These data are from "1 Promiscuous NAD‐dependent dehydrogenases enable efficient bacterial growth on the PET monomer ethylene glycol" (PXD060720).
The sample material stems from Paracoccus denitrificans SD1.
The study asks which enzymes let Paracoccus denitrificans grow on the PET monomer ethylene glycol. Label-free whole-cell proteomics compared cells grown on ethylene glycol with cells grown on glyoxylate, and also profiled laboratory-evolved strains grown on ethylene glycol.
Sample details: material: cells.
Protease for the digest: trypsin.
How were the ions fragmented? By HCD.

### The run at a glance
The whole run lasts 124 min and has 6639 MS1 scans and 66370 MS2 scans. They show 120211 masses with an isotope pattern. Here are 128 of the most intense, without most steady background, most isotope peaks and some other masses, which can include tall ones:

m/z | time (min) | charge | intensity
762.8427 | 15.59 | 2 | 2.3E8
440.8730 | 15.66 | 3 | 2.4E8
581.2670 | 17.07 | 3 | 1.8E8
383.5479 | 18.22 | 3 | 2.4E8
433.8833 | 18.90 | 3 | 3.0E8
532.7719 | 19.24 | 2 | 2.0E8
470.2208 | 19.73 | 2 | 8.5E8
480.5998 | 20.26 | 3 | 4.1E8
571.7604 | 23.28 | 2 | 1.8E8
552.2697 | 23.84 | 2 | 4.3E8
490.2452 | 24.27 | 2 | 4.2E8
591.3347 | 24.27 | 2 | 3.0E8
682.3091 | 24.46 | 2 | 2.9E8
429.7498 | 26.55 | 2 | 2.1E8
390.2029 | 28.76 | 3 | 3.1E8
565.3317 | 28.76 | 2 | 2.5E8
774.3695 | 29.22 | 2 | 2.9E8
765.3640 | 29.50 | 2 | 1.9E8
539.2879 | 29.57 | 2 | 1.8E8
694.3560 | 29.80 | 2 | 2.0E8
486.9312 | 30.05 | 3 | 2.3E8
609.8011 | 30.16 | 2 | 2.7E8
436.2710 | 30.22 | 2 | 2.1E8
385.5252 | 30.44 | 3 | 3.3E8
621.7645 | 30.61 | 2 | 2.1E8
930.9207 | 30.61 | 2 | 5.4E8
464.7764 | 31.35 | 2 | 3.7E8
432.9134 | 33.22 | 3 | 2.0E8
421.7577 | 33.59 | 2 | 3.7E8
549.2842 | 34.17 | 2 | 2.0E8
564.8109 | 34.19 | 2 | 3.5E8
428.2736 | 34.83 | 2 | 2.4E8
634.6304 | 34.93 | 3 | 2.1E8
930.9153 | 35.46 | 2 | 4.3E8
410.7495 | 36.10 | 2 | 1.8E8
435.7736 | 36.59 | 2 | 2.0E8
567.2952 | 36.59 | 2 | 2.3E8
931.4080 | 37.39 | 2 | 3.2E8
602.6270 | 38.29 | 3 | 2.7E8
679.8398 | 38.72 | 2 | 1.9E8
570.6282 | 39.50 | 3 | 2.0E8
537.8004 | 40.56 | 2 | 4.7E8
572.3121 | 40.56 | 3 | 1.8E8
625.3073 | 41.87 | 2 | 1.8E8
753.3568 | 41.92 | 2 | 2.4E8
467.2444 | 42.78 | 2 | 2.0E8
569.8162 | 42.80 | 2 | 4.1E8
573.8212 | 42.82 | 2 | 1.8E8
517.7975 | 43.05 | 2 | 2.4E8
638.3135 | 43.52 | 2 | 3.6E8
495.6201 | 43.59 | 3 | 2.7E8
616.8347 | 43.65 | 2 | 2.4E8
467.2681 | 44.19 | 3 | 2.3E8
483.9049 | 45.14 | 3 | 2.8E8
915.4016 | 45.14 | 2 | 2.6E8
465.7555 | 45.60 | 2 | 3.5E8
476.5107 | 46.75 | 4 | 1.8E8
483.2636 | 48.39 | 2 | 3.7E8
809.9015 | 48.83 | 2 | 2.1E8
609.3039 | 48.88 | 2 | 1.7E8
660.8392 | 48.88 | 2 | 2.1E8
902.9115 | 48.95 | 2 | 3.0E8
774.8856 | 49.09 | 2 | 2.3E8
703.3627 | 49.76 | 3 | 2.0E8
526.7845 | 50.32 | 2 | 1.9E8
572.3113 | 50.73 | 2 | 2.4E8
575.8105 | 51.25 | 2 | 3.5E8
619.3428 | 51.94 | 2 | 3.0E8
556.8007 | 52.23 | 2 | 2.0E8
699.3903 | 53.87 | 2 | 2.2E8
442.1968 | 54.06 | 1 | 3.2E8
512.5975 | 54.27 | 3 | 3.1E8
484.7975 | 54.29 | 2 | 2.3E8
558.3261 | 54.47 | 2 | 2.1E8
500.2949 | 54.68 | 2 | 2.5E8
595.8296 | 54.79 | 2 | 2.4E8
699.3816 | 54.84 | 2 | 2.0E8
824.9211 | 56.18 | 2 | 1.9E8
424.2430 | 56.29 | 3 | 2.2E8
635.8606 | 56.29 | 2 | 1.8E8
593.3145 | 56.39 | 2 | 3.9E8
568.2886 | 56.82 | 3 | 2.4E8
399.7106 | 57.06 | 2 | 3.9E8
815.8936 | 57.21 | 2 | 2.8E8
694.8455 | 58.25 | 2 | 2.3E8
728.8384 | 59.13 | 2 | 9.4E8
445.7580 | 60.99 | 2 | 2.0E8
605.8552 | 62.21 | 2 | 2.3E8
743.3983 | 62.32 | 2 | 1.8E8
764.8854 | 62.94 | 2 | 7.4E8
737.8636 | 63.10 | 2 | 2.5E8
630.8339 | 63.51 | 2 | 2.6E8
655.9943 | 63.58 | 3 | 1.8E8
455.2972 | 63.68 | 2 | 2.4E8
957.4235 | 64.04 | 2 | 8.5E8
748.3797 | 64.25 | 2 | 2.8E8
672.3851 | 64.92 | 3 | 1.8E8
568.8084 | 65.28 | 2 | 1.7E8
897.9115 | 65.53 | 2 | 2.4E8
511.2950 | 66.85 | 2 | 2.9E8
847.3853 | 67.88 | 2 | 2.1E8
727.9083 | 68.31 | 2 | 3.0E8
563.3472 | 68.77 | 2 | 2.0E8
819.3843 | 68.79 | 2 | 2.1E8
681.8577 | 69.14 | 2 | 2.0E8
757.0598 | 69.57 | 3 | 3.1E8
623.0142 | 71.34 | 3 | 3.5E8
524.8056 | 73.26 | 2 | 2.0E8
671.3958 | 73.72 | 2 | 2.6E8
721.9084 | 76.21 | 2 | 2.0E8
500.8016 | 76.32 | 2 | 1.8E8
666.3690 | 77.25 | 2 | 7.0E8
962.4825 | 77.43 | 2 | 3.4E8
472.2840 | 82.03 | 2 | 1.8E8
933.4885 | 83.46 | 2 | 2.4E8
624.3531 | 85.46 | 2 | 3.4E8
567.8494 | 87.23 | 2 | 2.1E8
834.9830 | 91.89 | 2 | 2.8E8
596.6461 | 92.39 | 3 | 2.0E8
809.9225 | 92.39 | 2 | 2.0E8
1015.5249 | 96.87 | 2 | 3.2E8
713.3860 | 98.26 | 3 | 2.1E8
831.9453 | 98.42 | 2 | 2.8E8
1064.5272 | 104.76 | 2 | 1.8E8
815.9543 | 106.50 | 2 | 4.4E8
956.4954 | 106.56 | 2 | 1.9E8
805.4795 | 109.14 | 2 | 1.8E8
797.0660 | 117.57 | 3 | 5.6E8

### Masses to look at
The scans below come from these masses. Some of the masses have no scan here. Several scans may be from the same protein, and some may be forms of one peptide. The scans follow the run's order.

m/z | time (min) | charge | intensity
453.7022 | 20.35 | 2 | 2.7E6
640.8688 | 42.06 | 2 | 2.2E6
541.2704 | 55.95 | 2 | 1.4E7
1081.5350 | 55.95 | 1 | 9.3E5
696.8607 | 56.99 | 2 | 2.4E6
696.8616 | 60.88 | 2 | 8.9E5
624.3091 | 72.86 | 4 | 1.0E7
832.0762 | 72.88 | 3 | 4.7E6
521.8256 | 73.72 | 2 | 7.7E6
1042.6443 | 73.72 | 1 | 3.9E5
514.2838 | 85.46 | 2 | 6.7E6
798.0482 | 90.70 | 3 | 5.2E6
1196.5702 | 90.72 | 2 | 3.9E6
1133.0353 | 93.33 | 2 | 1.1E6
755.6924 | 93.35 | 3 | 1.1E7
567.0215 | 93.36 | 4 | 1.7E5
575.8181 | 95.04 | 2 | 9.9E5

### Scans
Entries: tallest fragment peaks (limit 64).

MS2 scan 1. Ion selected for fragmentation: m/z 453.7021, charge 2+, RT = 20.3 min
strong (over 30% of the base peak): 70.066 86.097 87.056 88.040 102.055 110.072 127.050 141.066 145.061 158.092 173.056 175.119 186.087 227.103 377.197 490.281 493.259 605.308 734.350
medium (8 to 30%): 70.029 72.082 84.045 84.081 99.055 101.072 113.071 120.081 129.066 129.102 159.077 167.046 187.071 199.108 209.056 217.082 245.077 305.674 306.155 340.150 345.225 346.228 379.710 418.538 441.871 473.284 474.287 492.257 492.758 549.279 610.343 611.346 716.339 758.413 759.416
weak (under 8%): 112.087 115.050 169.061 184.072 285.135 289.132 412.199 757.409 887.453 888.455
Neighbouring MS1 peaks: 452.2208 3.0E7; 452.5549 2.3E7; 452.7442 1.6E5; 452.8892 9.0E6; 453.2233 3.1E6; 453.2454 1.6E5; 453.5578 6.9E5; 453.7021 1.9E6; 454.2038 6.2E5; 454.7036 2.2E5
Peak identities: y1 at 175.119; y3 at 377.197; y4 at 490.281; y5 at 605.308; y6 at 734.350; b2 at 173.056; y1-17 at 158.092; y2-17 at 289.132; y6-18 at 716.339; a2 at 145.061; E-18 immonium at 84.045; L/I immonium at 86.097; D immonium at 88.040; E immonium at 102.055; R-17 immonium at 112.087
Sequence: GDEDLAMR
Conf.: secure
Another precursor seems to contribute: NAGEPEFHQAVR, 3+, precursor 452.22. Ions: b2 at 186.087; y3 at 345.225; y4 at 473.284; y5 at 610.343; y6 at 757.409

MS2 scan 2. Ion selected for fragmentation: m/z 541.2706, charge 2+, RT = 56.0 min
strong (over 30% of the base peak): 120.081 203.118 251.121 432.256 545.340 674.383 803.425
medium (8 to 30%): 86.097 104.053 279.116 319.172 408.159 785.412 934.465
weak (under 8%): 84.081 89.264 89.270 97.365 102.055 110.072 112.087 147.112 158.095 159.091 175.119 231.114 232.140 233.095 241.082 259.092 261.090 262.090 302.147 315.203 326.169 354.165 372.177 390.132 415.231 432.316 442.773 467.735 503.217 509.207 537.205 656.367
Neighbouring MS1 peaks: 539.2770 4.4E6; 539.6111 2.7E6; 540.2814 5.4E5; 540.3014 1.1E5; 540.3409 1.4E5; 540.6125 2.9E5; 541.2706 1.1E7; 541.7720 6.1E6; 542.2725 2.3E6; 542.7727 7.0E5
Peak identities: y1 at 175.119; y2 at 232.140; y3 at 319.172; y4 at 432.256; y5 at 545.340; y6 at 674.383; y7 at 803.425; y8 at 934.465; y8^2+ at 467.735; b2 at 279.116; b3 at 408.159; b4 at 537.205; y1-17 at 158.095; y3-17 at 302.147; y4-17 at 415.231; y6-18 at 656.367; y7-18 at 785.412; a2 at 251.121; a4 at 509.207; internal-ME-28 at 233.095; internal-EE-18 at 241.082; internal-EE at 259.092; internal-ME at 261.090; internal-EEI-18 at 354.165; internal-EEI at 372.177; internal-MEE at 390.132; internal-MEEI at 503.217; L/I immonium at 86.097; E immonium at 102.055; M immonium at 104.053; R-17 immonium at 112.087; F immonium at 120.081
Sequence: FMEEILSGR
Conf.: secure

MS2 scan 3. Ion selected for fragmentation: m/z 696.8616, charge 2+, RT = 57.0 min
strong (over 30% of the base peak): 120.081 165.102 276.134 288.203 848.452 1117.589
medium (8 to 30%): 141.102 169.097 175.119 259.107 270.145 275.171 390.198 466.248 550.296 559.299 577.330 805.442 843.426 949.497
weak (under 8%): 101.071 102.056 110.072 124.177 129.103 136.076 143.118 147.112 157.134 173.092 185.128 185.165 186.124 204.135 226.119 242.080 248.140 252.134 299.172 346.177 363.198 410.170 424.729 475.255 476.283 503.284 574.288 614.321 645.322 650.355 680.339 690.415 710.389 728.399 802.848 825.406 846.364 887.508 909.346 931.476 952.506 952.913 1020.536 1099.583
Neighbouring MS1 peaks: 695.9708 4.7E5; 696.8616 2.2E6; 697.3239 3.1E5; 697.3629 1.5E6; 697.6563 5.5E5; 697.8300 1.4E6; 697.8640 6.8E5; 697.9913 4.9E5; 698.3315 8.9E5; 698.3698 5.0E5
Peak identities: y1 at 147.112; y2 at 204.135; y3 at 275.171; y4 at 390.198; y5 at 503.284; y6 at 650.355; y8 at 848.452; y8^2+ at 424.729; y9 at 949.497; y9^2+ at 475.255; y10 at 1020.536; y11 at 1117.589; y11^2+ at 559.299; b2 at 276.134; y1-18 at 129.103; y2-18 at 186.124; y9-18^2+ at 466.248; y11-18 at 1099.583; y11-18^2+ at 550.296; y12-18^2+ at 614.321; b2-17 at 259.107; a2 at 248.140; internal-PA-28 at 141.102; internal-PA at 169.097; internal-AT at 173.092; internal-QP at 226.119; internal-PAT-18 at 252.134; internal-PAT at 270.145; internal-PTF at 346.177; internal-PTFLN[+0.9840] at 574.288; internal-PTFLN[+0.9840]A at 645.322; Q immonium at 101.071; F immonium at 120.081
Sequence: FQPATPTFLN[+0.9840]AGK
Conf.: secure

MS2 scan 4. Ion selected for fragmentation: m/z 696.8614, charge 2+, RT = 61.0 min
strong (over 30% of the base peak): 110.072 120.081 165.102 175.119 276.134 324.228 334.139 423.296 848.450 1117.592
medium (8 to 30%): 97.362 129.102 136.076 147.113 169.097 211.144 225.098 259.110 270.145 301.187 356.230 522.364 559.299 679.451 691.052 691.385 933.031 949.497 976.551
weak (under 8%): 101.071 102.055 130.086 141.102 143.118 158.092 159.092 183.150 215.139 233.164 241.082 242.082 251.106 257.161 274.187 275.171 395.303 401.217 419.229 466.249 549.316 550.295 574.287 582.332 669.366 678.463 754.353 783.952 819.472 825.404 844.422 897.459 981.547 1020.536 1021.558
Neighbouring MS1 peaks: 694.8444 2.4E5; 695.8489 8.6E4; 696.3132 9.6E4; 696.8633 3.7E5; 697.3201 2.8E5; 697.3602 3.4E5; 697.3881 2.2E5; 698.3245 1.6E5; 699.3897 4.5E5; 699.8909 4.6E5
Same precursor as scan 3, but 4 min later. Recurring here: scan 3's b2, y1, y3, y8, y9, y10, y11 and y11^2+.
Peak identities: y1 at 147.113; y3 at 275.171; y8 at 848.450; y9 at 949.497; y10 at 1020.536; y11 at 1117.592; y11^2+ at 559.299; b2 at 276.134; y1-18 at 129.102; y1-17 at 130.086; y3-18 at 257.161; y9-18^2+ at 466.249; y11-18^2+ at 550.295; b2-17 at 259.110; internal-PAT at 270.145; internal-PTFLN[+0.9840] at 574.287; Q immonium at 101.071; F immonium at 120.081
Sequence: FQPATPTFLN[+0.9840]AGK
Conf.: probable

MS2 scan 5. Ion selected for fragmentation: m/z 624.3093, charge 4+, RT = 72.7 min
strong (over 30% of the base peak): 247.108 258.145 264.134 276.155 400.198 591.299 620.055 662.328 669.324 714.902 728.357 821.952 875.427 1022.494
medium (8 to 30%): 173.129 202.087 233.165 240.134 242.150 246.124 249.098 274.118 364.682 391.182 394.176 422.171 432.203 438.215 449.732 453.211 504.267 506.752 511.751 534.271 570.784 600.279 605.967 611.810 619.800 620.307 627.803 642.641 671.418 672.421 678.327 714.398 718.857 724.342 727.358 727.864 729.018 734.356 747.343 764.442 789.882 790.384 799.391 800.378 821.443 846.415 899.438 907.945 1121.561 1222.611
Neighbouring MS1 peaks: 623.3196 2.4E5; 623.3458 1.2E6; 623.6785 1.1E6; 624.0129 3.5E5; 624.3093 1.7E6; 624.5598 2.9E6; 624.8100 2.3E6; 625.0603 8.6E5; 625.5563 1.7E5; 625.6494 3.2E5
Peak identities: y2 at 276.155; y3 at 391.182; y4 at 504.267; y5 at 591.299; y6 at 728.357; y6^2+ at 364.682; y7 at 875.427; y7^2+ at 438.215; y8 at 1022.494; y8^2+ at 511.751; y9 at 1121.561; y10 at 1222.611; y10^2+ at 611.810; y13^2+ at 789.882; y15^2+ at 907.945; y2-18 at 258.145; y12-17^2+ at 724.342; b2-18 at 274.118; b3-17 at 422.171; b4-18 at 534.271; b5-18 at 662.328; b6-18 at 799.391; b6-17 at 800.378; b6-18^2+ at 400.198; b7-17 at 899.438; b7-18^2+ at 449.732; b8-18^2+ at 506.752; b9-18^2+ at 570.784; b10-18^2+ at 627.803; b11-18^2+ at 678.327; b12-18^2+ at 727.864; a2 at 264.134; p-17^4+ at 620.055; internal-LQ at 242.150; internal-FFH at 432.203; internal-HSLD at 453.211; p-17^4+ 13C at 620.307; y13^2+ 13C at 790.384
Sequence: QYFLQHVNQNTVFFHSLDEK
Conf.: secure

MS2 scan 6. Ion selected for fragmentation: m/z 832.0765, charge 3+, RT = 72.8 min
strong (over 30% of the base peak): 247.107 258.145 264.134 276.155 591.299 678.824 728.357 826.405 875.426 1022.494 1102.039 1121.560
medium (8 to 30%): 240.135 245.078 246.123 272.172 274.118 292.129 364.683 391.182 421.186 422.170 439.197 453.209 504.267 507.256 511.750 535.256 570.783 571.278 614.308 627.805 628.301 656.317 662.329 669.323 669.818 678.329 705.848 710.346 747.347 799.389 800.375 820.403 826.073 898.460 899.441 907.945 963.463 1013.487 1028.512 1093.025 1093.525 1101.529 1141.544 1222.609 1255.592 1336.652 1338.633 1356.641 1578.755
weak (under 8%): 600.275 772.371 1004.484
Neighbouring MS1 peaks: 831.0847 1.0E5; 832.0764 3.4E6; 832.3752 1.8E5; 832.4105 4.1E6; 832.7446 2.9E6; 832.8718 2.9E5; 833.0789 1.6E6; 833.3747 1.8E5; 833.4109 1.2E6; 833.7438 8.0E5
Same neutral mass as scan 5, at another charge and at about the same time. The peaks in common include that scan's y6, y6^2+, y7, y8, y8^2+, y9, y10 and y15^2+.
Peak identities: y2 at 276.155; y3 at 391.182; y4 at 504.267; y5 at 591.299; y6 at 728.357; y6^2+ at 364.683; y7 at 875.426; y8 at 1022.494; y8^2+ at 511.750; y9 at 1121.560; y10 at 1222.609; y11 at 1336.652; y13 at 1578.755; y15^2+ at 907.945; y17^2+ at 1028.512; y18^2+ at 1102.039; b2 at 292.129; b3 at 439.197; y2-18 at 258.145; y6-18 at 710.346; y8-18 at 1004.484; y16-17^2+ at 963.463; b2-18 at 274.118; b3-18 at 421.186; b3-17 at 422.170; b4-17 at 535.256; b5-18 at 662.329; b6-18 at 799.389; b6-17 at 800.375; b7-18 at 898.460; b7-17 at 899.441; b8-17 at 1013.487; b9-17 at 1141.544; b9-18^2+ at 570.783; b9-17^2+ at 571.278; b10-17 at 1255.592; b10-18^2+ at 627.805; b10-17^2+ at 628.301; b11-17 at 1356.641; b11-18^2+ at 678.329; b11-17^2+ at 678.824; b18-17^2+ at 1101.529; a2 at 264.134; p-18^3+ at 826.073; p-17^3+ at 826.405; internal-DE at 245.078; internal-HSLD at 453.209
Sequence: QYFLQHVNQNTVFFHSLDEK
Conf.: secure

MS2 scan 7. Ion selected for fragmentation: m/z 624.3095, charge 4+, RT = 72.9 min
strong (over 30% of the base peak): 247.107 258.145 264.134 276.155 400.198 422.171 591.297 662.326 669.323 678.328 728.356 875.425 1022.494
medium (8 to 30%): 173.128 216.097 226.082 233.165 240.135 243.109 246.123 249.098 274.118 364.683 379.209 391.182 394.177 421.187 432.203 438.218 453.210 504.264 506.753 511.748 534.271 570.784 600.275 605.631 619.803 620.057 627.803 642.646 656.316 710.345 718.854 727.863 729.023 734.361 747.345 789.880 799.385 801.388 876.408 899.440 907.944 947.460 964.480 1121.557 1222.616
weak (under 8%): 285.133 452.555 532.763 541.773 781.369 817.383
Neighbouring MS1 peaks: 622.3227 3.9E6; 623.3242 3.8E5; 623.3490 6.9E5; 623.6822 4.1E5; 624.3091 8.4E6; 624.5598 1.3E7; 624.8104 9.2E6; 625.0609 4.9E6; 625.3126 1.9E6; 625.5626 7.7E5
Same precursor as scan 5 and at about the same time. The peaks in common include that scan's y7, y7^2+, y8, y8^2+, y9, y10, y13^2+ and y15^2+.
Peak identities: y2 at 276.155; y3 at 391.182; y4 at 504.264; y5 at 591.297; y6 at 728.356; y6^2+ at 364.683; y7 at 875.425; y7^2+ at 438.218; y8 at 1022.494; y8^2+ at 511.748; y9 at 1121.557; y10 at 1222.616; y13^2+ at 789.880; y15^2+ at 907.944; y15^3+ at 605.631; y2-18 at 258.145; y6-18 at 710.345; y13-17^2+ at 781.369; b2-18 at 274.118; b3-18 at 421.187; b3-17 at 422.171; b4-18 at 534.271; b5-18 at 662.326; b6-18 at 799.385; b6-18^2+ at 400.198; b7-17 at 899.440; b8-18^2+ at 506.753; b9-18^2+ at 570.784; b10-18^2+ at 627.803; b11-18^2+ at 678.328; b12-18^2+ at 727.863; b13-18^2+ at 801.388; a2 at 264.134; p-18^4+ at 619.803; p-17^4+ at 620.057; internal-NT at 216.097; internal-NQ at 243.109; internal-FH at 285.133; internal-LQH at 379.209; internal-FFH at 432.203; internal-HSLD at 453.210
Sequence: QYFLQHVNQNTVFFHSLDEK
Conf.: secure

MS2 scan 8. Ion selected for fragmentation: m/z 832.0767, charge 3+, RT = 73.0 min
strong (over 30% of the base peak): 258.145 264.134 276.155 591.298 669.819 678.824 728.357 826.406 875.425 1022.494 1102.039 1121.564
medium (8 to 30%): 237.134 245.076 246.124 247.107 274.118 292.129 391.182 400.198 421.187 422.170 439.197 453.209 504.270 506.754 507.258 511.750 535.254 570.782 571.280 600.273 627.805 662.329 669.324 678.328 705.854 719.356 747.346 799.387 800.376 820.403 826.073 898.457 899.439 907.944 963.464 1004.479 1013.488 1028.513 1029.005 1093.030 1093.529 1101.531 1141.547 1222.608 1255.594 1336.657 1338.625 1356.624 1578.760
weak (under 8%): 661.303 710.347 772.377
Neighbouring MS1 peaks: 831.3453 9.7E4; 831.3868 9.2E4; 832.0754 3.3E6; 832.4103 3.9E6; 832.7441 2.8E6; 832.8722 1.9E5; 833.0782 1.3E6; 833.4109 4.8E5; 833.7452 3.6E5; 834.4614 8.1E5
Same neutral mass as scan 5, at another charge and at about the same time. Shared peaks include that scan's y5, y6, y7, y8, y8^2+, y9, y10 and y15^2+.
Peak identities: y2 at 276.155; y3 at 391.182; y4 at 504.270; y5 at 591.298; y6 at 728.357; y7 at 875.425; y8 at 1022.494; y8^2+ at 511.750; y9 at 1121.564; y10 at 1222.608; y11 at 1336.657; y13 at 1578.760; y15^2+ at 907.944; y17^2+ at 1028.513; b2 at 292.129; b3 at 439.197; y2-18 at 258.145; y6-18 at 710.347; y8-18 at 1004.479; y16-17^2+ at 963.464; y18-17^2+ at 1093.529; b2-18 at 274.118; b3-18 at 421.187; b3-17 at 422.170; b4-17 at 535.254; b5-18 at 662.329; b6-18 at 799.387; b6-17 at 800.376; b6-18^2+ at 400.198; b7-18 at 898.457; b7-17 at 899.439; b8-17 at 1013.488; b8-18^2+ at 506.754; b9-17 at 1141.547; b9-18^2+ at 570.782; b9-17^2+ at 571.280; b10-17 at 1255.594; b10-18^2+ at 627.805; b11-17 at 1356.624; b11-18^2+ at 678.328; b11-17^2+ at 678.824; b18-17^2+ at 1101.531; a2 at 264.134; p-18^3+ at 826.073; p-17^3+ at 826.406; internal-HV at 237.134; internal-DE at 245.076; internal-HSLD at 453.209; b8-18^2+ 13C at 507.258; b18-17^2+ 13C at 1102.039
Sequence: QYFLQHVNQNTVFFHSLDEK
Conf.: secure

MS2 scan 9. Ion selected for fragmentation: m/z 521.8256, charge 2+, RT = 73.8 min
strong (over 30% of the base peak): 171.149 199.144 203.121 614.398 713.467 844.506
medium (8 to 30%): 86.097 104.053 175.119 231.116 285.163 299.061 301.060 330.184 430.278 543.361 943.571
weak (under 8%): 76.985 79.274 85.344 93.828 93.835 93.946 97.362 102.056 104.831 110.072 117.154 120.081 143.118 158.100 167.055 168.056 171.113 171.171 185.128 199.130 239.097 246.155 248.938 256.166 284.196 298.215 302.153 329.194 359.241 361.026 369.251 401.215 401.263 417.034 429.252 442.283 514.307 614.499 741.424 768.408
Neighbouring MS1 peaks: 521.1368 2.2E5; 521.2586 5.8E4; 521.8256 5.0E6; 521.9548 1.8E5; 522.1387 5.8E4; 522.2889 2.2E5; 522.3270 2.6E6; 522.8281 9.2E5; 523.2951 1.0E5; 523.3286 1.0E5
Peak identities: y1 at 175.119; y2 at 246.155; y3 at 359.241; y4 at 430.278; y5 at 543.361; y6 at 614.398; y7 at 713.467; y8 at 844.506; y9 at 943.571; b2 at 199.144; b3 at 330.184; b4 at 429.252; a2 at 171.149; internal-VA-28 at 143.118; internal-VA at 171.113; internal-AL at 185.128; internal-VM-28 at 203.121; internal-VM at 231.116; internal-ALA at 256.166; internal-VAL at 284.196; internal-LAL at 298.215; internal-MVA at 302.153; internal-ALAL at 369.251; L/I immonium at 86.097; M immonium at 104.053
Sequence: VVMVALALAR
Conf.: secure

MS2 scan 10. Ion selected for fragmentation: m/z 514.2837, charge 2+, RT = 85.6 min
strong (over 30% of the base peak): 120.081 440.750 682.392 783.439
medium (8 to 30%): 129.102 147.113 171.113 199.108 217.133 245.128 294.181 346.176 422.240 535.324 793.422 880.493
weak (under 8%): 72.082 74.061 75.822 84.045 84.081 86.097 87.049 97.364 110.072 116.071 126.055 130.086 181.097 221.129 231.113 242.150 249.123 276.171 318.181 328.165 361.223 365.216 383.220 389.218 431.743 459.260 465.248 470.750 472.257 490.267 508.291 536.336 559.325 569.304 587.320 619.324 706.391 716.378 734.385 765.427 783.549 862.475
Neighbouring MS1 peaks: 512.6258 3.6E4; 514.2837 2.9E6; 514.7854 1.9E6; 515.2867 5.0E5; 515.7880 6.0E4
Peak identities: y1 at 147.113; y2 at 294.181; y3 at 365.216; y4 at 422.240; y5 at 535.324; y6 at 682.392; y7 at 783.439; y8 at 880.493; y8^2+ at 440.750; b2 at 245.128; b3 at 346.176; b7 at 734.385; y1-18 at 129.102; y1-17 at 130.086; y2-18 at 276.171; y7-18 at 765.427; y7-18^2+ at 383.220; y8-18 at 862.475; y8-18^2+ at 431.743; b3-18 at 328.165; b7-18 at 716.378; a2 at 217.133; a3 at 318.181; a7 at 706.391; internal-LG at 171.113; internal-PT-18 at 181.097; internal-PT at 199.108; internal-TF-28 at 221.129; internal-TF-18 at 231.113; internal-LGA at 242.150; internal-TF at 249.123; internal-FLGA at 389.218; internal-PTFL at 459.260; internal-PTFLGA at 587.320; T immonium at 74.061; K-17 immonium at 84.081; L/I immonium at 86.097; F immonium at 120.081
Sequence: FPTFLGAFK
Conf.: secure

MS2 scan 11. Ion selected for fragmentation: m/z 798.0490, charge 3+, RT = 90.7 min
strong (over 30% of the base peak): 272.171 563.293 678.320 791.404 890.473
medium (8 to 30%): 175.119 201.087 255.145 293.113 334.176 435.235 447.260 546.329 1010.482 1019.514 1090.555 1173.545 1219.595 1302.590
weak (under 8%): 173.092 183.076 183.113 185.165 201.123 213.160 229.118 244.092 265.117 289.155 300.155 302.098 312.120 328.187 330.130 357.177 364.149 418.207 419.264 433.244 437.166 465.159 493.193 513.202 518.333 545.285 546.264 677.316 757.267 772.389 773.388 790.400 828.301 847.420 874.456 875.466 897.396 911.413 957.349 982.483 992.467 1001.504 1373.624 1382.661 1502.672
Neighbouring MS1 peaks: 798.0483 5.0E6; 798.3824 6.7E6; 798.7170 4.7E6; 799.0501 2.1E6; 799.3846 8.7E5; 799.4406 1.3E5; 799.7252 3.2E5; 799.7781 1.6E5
Peak identities: y1 at 175.119; y2 at 272.171; y3 at 435.235; y4 at 563.293; y5 at 678.320; y6 at 791.404; y7 at 890.473; y8 at 1019.514; y9 at 1090.555; y10 at 1219.595; y11 at 1382.661; b3 at 334.176; b4 at 447.260; b5 at 546.329; b7 at 790.400; b8 at 847.420; b9 at 1010.482; b10 at 1173.545; b11 at 1302.590; b12 at 1373.624; b13 at 1502.672; y2-17 at 255.145; y3-17 at 418.207; y4-18 at 545.285; y4-17 at 546.264; y6-18 at 773.388; y8-18 at 1001.504; b7-18 at 772.389; b9-18 at 992.467; a4 at 419.264; a5 at 518.333; a9 at 982.483; internal-EA-28 at 173.092; internal-EA-18 at 183.076; internal-LV-28 at 185.165; internal-EA at 201.087; internal-EV-28 at 201.123; internal-LV at 213.160; internal-EV at 229.118; internal-DQ at 244.092; internal-YE-28 at 265.117; internal-YE at 293.113; internal-AEV at 300.155; internal-DEG at 302.098; internal-EAE-18 at 312.120; internal-LVD at 328.187; internal-EAE at 330.130; internal-LDQ at 357.177; internal-YEA at 364.149; internal-GYLV at 433.244; internal-DEGY at 465.159; internal-YEAE at 493.193; internal-EGYY at 513.202
Sequence: LGYLVDEGYYEAEVLDQYPR
Conf.: secure

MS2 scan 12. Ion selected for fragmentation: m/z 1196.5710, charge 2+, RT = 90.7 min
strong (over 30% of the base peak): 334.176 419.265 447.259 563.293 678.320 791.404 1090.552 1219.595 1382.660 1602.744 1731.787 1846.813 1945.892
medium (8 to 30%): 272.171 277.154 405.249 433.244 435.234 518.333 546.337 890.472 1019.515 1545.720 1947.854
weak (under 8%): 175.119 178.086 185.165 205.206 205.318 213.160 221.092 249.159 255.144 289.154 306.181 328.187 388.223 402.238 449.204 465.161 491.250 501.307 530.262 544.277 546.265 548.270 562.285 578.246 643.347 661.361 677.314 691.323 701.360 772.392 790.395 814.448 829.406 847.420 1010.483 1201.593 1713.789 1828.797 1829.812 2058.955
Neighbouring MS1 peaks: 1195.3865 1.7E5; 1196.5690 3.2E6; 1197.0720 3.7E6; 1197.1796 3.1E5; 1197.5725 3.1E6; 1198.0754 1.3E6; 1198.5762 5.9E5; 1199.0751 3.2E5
The same neutral mass as scan 11, at another charge and at about the same time. Shared peaks include that scan's y4, y5, y6, y7, y8, y9, y10 and y11.
Peak identities: y1 at 175.119; y2 at 272.171; y3 at 435.234; y4 at 563.293; y5 at 678.320; y6 at 791.404; y7 at 890.472; y8 at 1019.515; y9 at 1090.552; y10 at 1219.595; y11 at 1382.660; y12 at 1545.720; y13 at 1602.744; y14 at 1731.787; y15 at 1846.813; y16 at 1945.892; y17 at 2058.955; b3 at 334.176; b4 at 447.259; b6 at 661.361; b7 at 790.395; b8 at 847.420; b9 at 1010.483; y2-17 at 255.144; y4-17 at 546.265; y10-18 at 1201.593; y14-18 at 1713.789; y15-18 at 1828.797; b6-18 at 643.347; b7-18 at 772.392; b8-18 at 829.406; a3 at 306.181; a4 at 419.265; internal-LV-28 at 185.165; internal-LV at 213.160; internal-GY at 221.092; internal-YL-28 at 249.159; internal-YL at 277.154; internal-LVD at 328.187; internal-GYLV at 433.244; internal-DEGY at 465.161; internal-YLVD at 491.250; y15-18 13C at 1829.812
Sequence: LGYLVDEGYYEAEVLDQYPR
Conf.: secure

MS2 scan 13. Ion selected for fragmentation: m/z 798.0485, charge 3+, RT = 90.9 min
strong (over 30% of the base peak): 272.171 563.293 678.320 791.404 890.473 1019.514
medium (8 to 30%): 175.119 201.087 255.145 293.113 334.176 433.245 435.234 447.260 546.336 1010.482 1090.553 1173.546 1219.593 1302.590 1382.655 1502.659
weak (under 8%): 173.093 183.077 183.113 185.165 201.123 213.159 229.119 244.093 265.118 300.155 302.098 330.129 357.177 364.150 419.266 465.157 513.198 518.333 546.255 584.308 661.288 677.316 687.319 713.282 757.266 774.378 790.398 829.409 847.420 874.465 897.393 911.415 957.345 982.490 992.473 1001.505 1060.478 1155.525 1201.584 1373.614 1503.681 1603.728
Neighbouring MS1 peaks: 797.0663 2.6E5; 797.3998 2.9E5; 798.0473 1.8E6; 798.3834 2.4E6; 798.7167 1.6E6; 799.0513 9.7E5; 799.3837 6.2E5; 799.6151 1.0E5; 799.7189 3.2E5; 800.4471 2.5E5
The same precursor as scan 11 and at about the same time. Shared peaks include scan 11's y4, y5, y6, y7, y8, y9, y10 and y11.
Peak identities: y1 at 175.119; y2 at 272.171; y3 at 435.234; y4 at 563.293; y5 at 678.320; y6 at 791.404; y7 at 890.473; y8 at 1019.514; y9 at 1090.553; y10 at 1219.593; y11 at 1382.655; b3 at 334.176; b4 at 447.260; b7 at 790.398; b8 at 847.420; b9 at 1010.482; b10 at 1173.546; b11 at 1302.590; b12 at 1373.614; b13 at 1502.659; y2-17 at 255.145; y5-17 at 661.288; y6-17 at 774.378; y8-18 at 1001.505; y10-18 at 1201.584; b8-18 at 829.409; b9-18 at 992.473; b10-18 at 1155.525; a4 at 419.266; a9 at 982.490; internal-EA-28 at 173.093; internal-EA-18 at 183.077; internal-LV-28 at 185.165; internal-EA at 201.087; internal-EV-28 at 201.123; internal-LV at 213.159; internal-EV at 229.119; internal-DQ at 244.093; internal-YE-28 at 265.118; internal-YE at 293.113; internal-AEV at 300.155; internal-DEG at 302.098; internal-EAE at 330.129; internal-LDQ at 357.177; internal-YEA at 364.150; internal-GYLV at 433.245; internal-DEGY at 465.157; internal-EGYY at 513.198
Sequence: LGYLVDEGYYEAEVLDQYPR
Conf.: secure

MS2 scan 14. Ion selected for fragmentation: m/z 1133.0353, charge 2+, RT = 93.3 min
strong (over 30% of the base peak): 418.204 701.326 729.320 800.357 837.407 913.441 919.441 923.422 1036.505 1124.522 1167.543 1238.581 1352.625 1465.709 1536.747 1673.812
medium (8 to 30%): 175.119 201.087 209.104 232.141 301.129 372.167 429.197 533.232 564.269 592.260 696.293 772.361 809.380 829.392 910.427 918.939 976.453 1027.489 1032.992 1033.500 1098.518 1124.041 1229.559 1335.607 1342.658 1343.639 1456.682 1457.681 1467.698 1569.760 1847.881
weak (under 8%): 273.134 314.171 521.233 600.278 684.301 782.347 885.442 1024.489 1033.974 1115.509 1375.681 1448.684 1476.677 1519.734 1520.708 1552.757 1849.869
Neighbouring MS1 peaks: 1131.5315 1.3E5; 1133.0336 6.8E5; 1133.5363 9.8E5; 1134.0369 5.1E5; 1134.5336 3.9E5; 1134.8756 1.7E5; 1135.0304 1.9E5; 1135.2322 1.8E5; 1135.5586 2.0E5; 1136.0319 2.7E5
Peak identities: y1 at 175.119; y2 at 232.141; y4 at 418.204; y5 at 533.232; y6 at 696.293; y7 at 809.380; y8 at 923.422; y9 at 1036.505; y10 at 1167.543; y11 at 1238.581; y12 at 1352.625; y13 at 1465.709; y14 at 1536.747; y15 at 1673.812; y15^2+ at 837.407; y16^2+ at 918.939; y17^2+ at 976.453; y18^2+ at 1032.992; b2 at 201.087; b3 at 314.171; b4 at 429.197; b5 at 592.260; b6 at 729.320; b7 at 800.357; b8 at 913.441; b9 at 1027.489; b10 at 1098.518; b11 at 1229.559; b13 at 1456.682; b14 at 1569.760; y12-17 at 1335.607; y13-17 at 1448.684; y14-17 at 1519.734; y16-17^2+ at 910.427; y18-17^2+ at 1024.489; b7-18 at 782.347; b14-17 at 1552.757; a5 at 564.269; a6 at 701.326; a7 at 772.361; a8 at 885.442; p-17^2+ at 1124.522; internal-HA at 209.104; internal-YH-28 at 273.134; internal-YH at 301.129; internal-YHA at 372.167; y16^2+ 13C at 919.441; y18^2+ 13C at 1033.500; b13 13C at 1457.681
Sequence: AELDYHALNAMLNLYDGEGR
Conf.: secure

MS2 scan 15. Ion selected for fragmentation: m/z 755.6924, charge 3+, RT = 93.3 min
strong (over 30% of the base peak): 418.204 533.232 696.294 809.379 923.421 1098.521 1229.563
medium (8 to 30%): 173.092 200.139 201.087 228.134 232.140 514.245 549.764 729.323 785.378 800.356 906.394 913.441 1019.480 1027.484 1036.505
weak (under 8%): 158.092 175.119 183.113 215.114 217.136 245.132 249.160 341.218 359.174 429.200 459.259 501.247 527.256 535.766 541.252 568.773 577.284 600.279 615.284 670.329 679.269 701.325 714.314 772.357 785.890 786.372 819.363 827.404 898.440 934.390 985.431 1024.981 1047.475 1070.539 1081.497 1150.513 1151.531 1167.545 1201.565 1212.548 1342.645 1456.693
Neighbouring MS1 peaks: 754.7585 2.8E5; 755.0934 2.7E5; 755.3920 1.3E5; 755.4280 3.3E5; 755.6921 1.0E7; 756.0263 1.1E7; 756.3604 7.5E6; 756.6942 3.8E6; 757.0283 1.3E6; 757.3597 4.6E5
The same neutral mass as scan 14, at another charge and at about the same time. Shared peaks include that scan's y2, y4, y5, y6, y7, y8, y9 and y10.
Peak identities: y1 at 175.119; y2 at 232.140; y4 at 418.204; y5 at 533.232; y6 at 696.294; y7 at 809.379; y8 at 923.421; y9 at 1036.505; y10 at 1167.545; b2 at 201.087; b4 at 429.200; b6 at 729.323; b7 at 800.356; b8 at 913.441; b9 at 1027.484; b9^2+ at 514.245; b10 at 1098.521; b10^2+ at 549.764; b11 at 1229.563; b11^2+ at 615.284; b12 at 1342.645; b13 at 1456.693; y1-17 at 158.092; y2-17 at 215.114; y6-17 at 679.269; y8-17 at 906.394; y9-17 at 1019.480; y10-17 at 1150.513; b10-17 at 1081.497; b10-17^2+ at 541.252; a2 at 173.092; a6 at 701.325; a7 at 772.357; a11 at 1201.565; internal-LN-28 at 200.139; internal-ML-28 at 217.136; internal-LN at 228.134; internal-ML at 245.132; internal-LNL at 341.218; internal-MLN at 359.174
Sequence: AELDYHALNAMLNLYDGEGR
Conf.: secure

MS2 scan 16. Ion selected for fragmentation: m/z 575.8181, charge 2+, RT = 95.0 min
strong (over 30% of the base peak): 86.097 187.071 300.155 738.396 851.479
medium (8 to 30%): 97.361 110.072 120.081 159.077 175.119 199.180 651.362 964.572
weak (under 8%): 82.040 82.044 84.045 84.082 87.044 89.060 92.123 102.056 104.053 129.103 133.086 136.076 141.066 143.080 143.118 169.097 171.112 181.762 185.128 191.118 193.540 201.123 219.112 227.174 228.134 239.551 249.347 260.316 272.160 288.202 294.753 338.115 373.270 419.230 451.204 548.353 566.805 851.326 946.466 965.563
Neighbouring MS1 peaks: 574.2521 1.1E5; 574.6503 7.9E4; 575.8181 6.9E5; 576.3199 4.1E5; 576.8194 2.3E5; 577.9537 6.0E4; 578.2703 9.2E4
Peak identities: y1 at 175.119; y2 at 288.202; y4 at 548.353; y5 at 651.362; y6 at 738.396; y7 at 851.479; y8 at 964.572; b2 at 187.071; b3 at 300.155; a2 at 159.077; a3 at 272.160; internal-LI-28 at 199.180; internal-IS at 201.123; internal-LI at 227.174; internal-SCF at 338.115; internal-ISCF at 451.204; E-18 immonium at 84.045; L/I immonium at 86.097; E immonium at 102.056; F immonium at 120.081
Sequence: GELISCFLLR
Conf.: probable

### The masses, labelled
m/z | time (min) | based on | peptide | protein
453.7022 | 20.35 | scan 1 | GDEDLAMR | Ribonucleoside-diphosphate reductase (A1BA97)
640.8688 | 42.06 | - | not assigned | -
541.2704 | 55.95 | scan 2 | FMEEILSGR | Ribonucleoside-diphosphate reductase (A1BA97)
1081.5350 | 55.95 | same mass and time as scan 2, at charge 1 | FMEEILSGR | Ribonucleoside-diphosphate reductase (A1BA97)
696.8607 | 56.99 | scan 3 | FQPATPTFLN[+0.9840]AGK | Ribonucleoside-diphosphate reductase (A1BA97)
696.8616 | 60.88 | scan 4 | FQPATPTFLN[+0.9840]AGK | Ribonucleoside-diphosphate reductase (A1BA97)
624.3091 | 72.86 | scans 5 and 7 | QYFLQHVNQNTVFFHSLDEK | Ribonucleoside-diphosphate reductase (A1BA97)
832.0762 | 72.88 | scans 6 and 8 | QYFLQHVNQNTVFFHSLDEK | Ribonucleoside-diphosphate reductase (A1BA97)
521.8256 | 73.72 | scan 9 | VVMVALALAR | Ribonucleoside-diphosphate reductase (A1BA97)
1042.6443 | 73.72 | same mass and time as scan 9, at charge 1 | VVMVALALAR | Ribonucleoside-diphosphate reductase (A1BA97)
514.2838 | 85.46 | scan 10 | FPTFLGAFK | Ribonucleoside-diphosphate reductase (A1BA97)
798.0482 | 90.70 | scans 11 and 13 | LGYLVDEGYYEAEVLDQYPR | Ribonucleoside-diphosphate reductase (A1BA97)
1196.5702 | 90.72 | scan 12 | LGYLVDEGYYEAEVLDQYPR | Ribonucleoside-diphosphate reductase (A1BA97)
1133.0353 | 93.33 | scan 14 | AELDYHALNAMLNLYDGEGR | Ribonucleoside-diphosphate reductase (A1BA97)
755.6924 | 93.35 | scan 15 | AELDYHALNAMLNLYDGEGR | Ribonucleoside-diphosphate reductase (A1BA97)
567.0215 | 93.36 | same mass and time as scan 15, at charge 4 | AELDYHALNAMLNLYDGEGR | Ribonucleoside-diphosphate reductase (A1BA97)
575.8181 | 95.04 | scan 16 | GELISCFLLR | Ribonucleoside-diphosphate reductase (A1BA97)

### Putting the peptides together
- Scans 1, 2, 3, 4, 5, 6, 7, 8, 9, 10, 11, 12, 13, 14, 15 and 16: 9 peptides of Ribonucleoside-diphosphate reductase (Pden_4377, A1BA97). These scans cover residues 8-27, 39-78, 95-103, 126-165 and 169-178 of its 708 residues.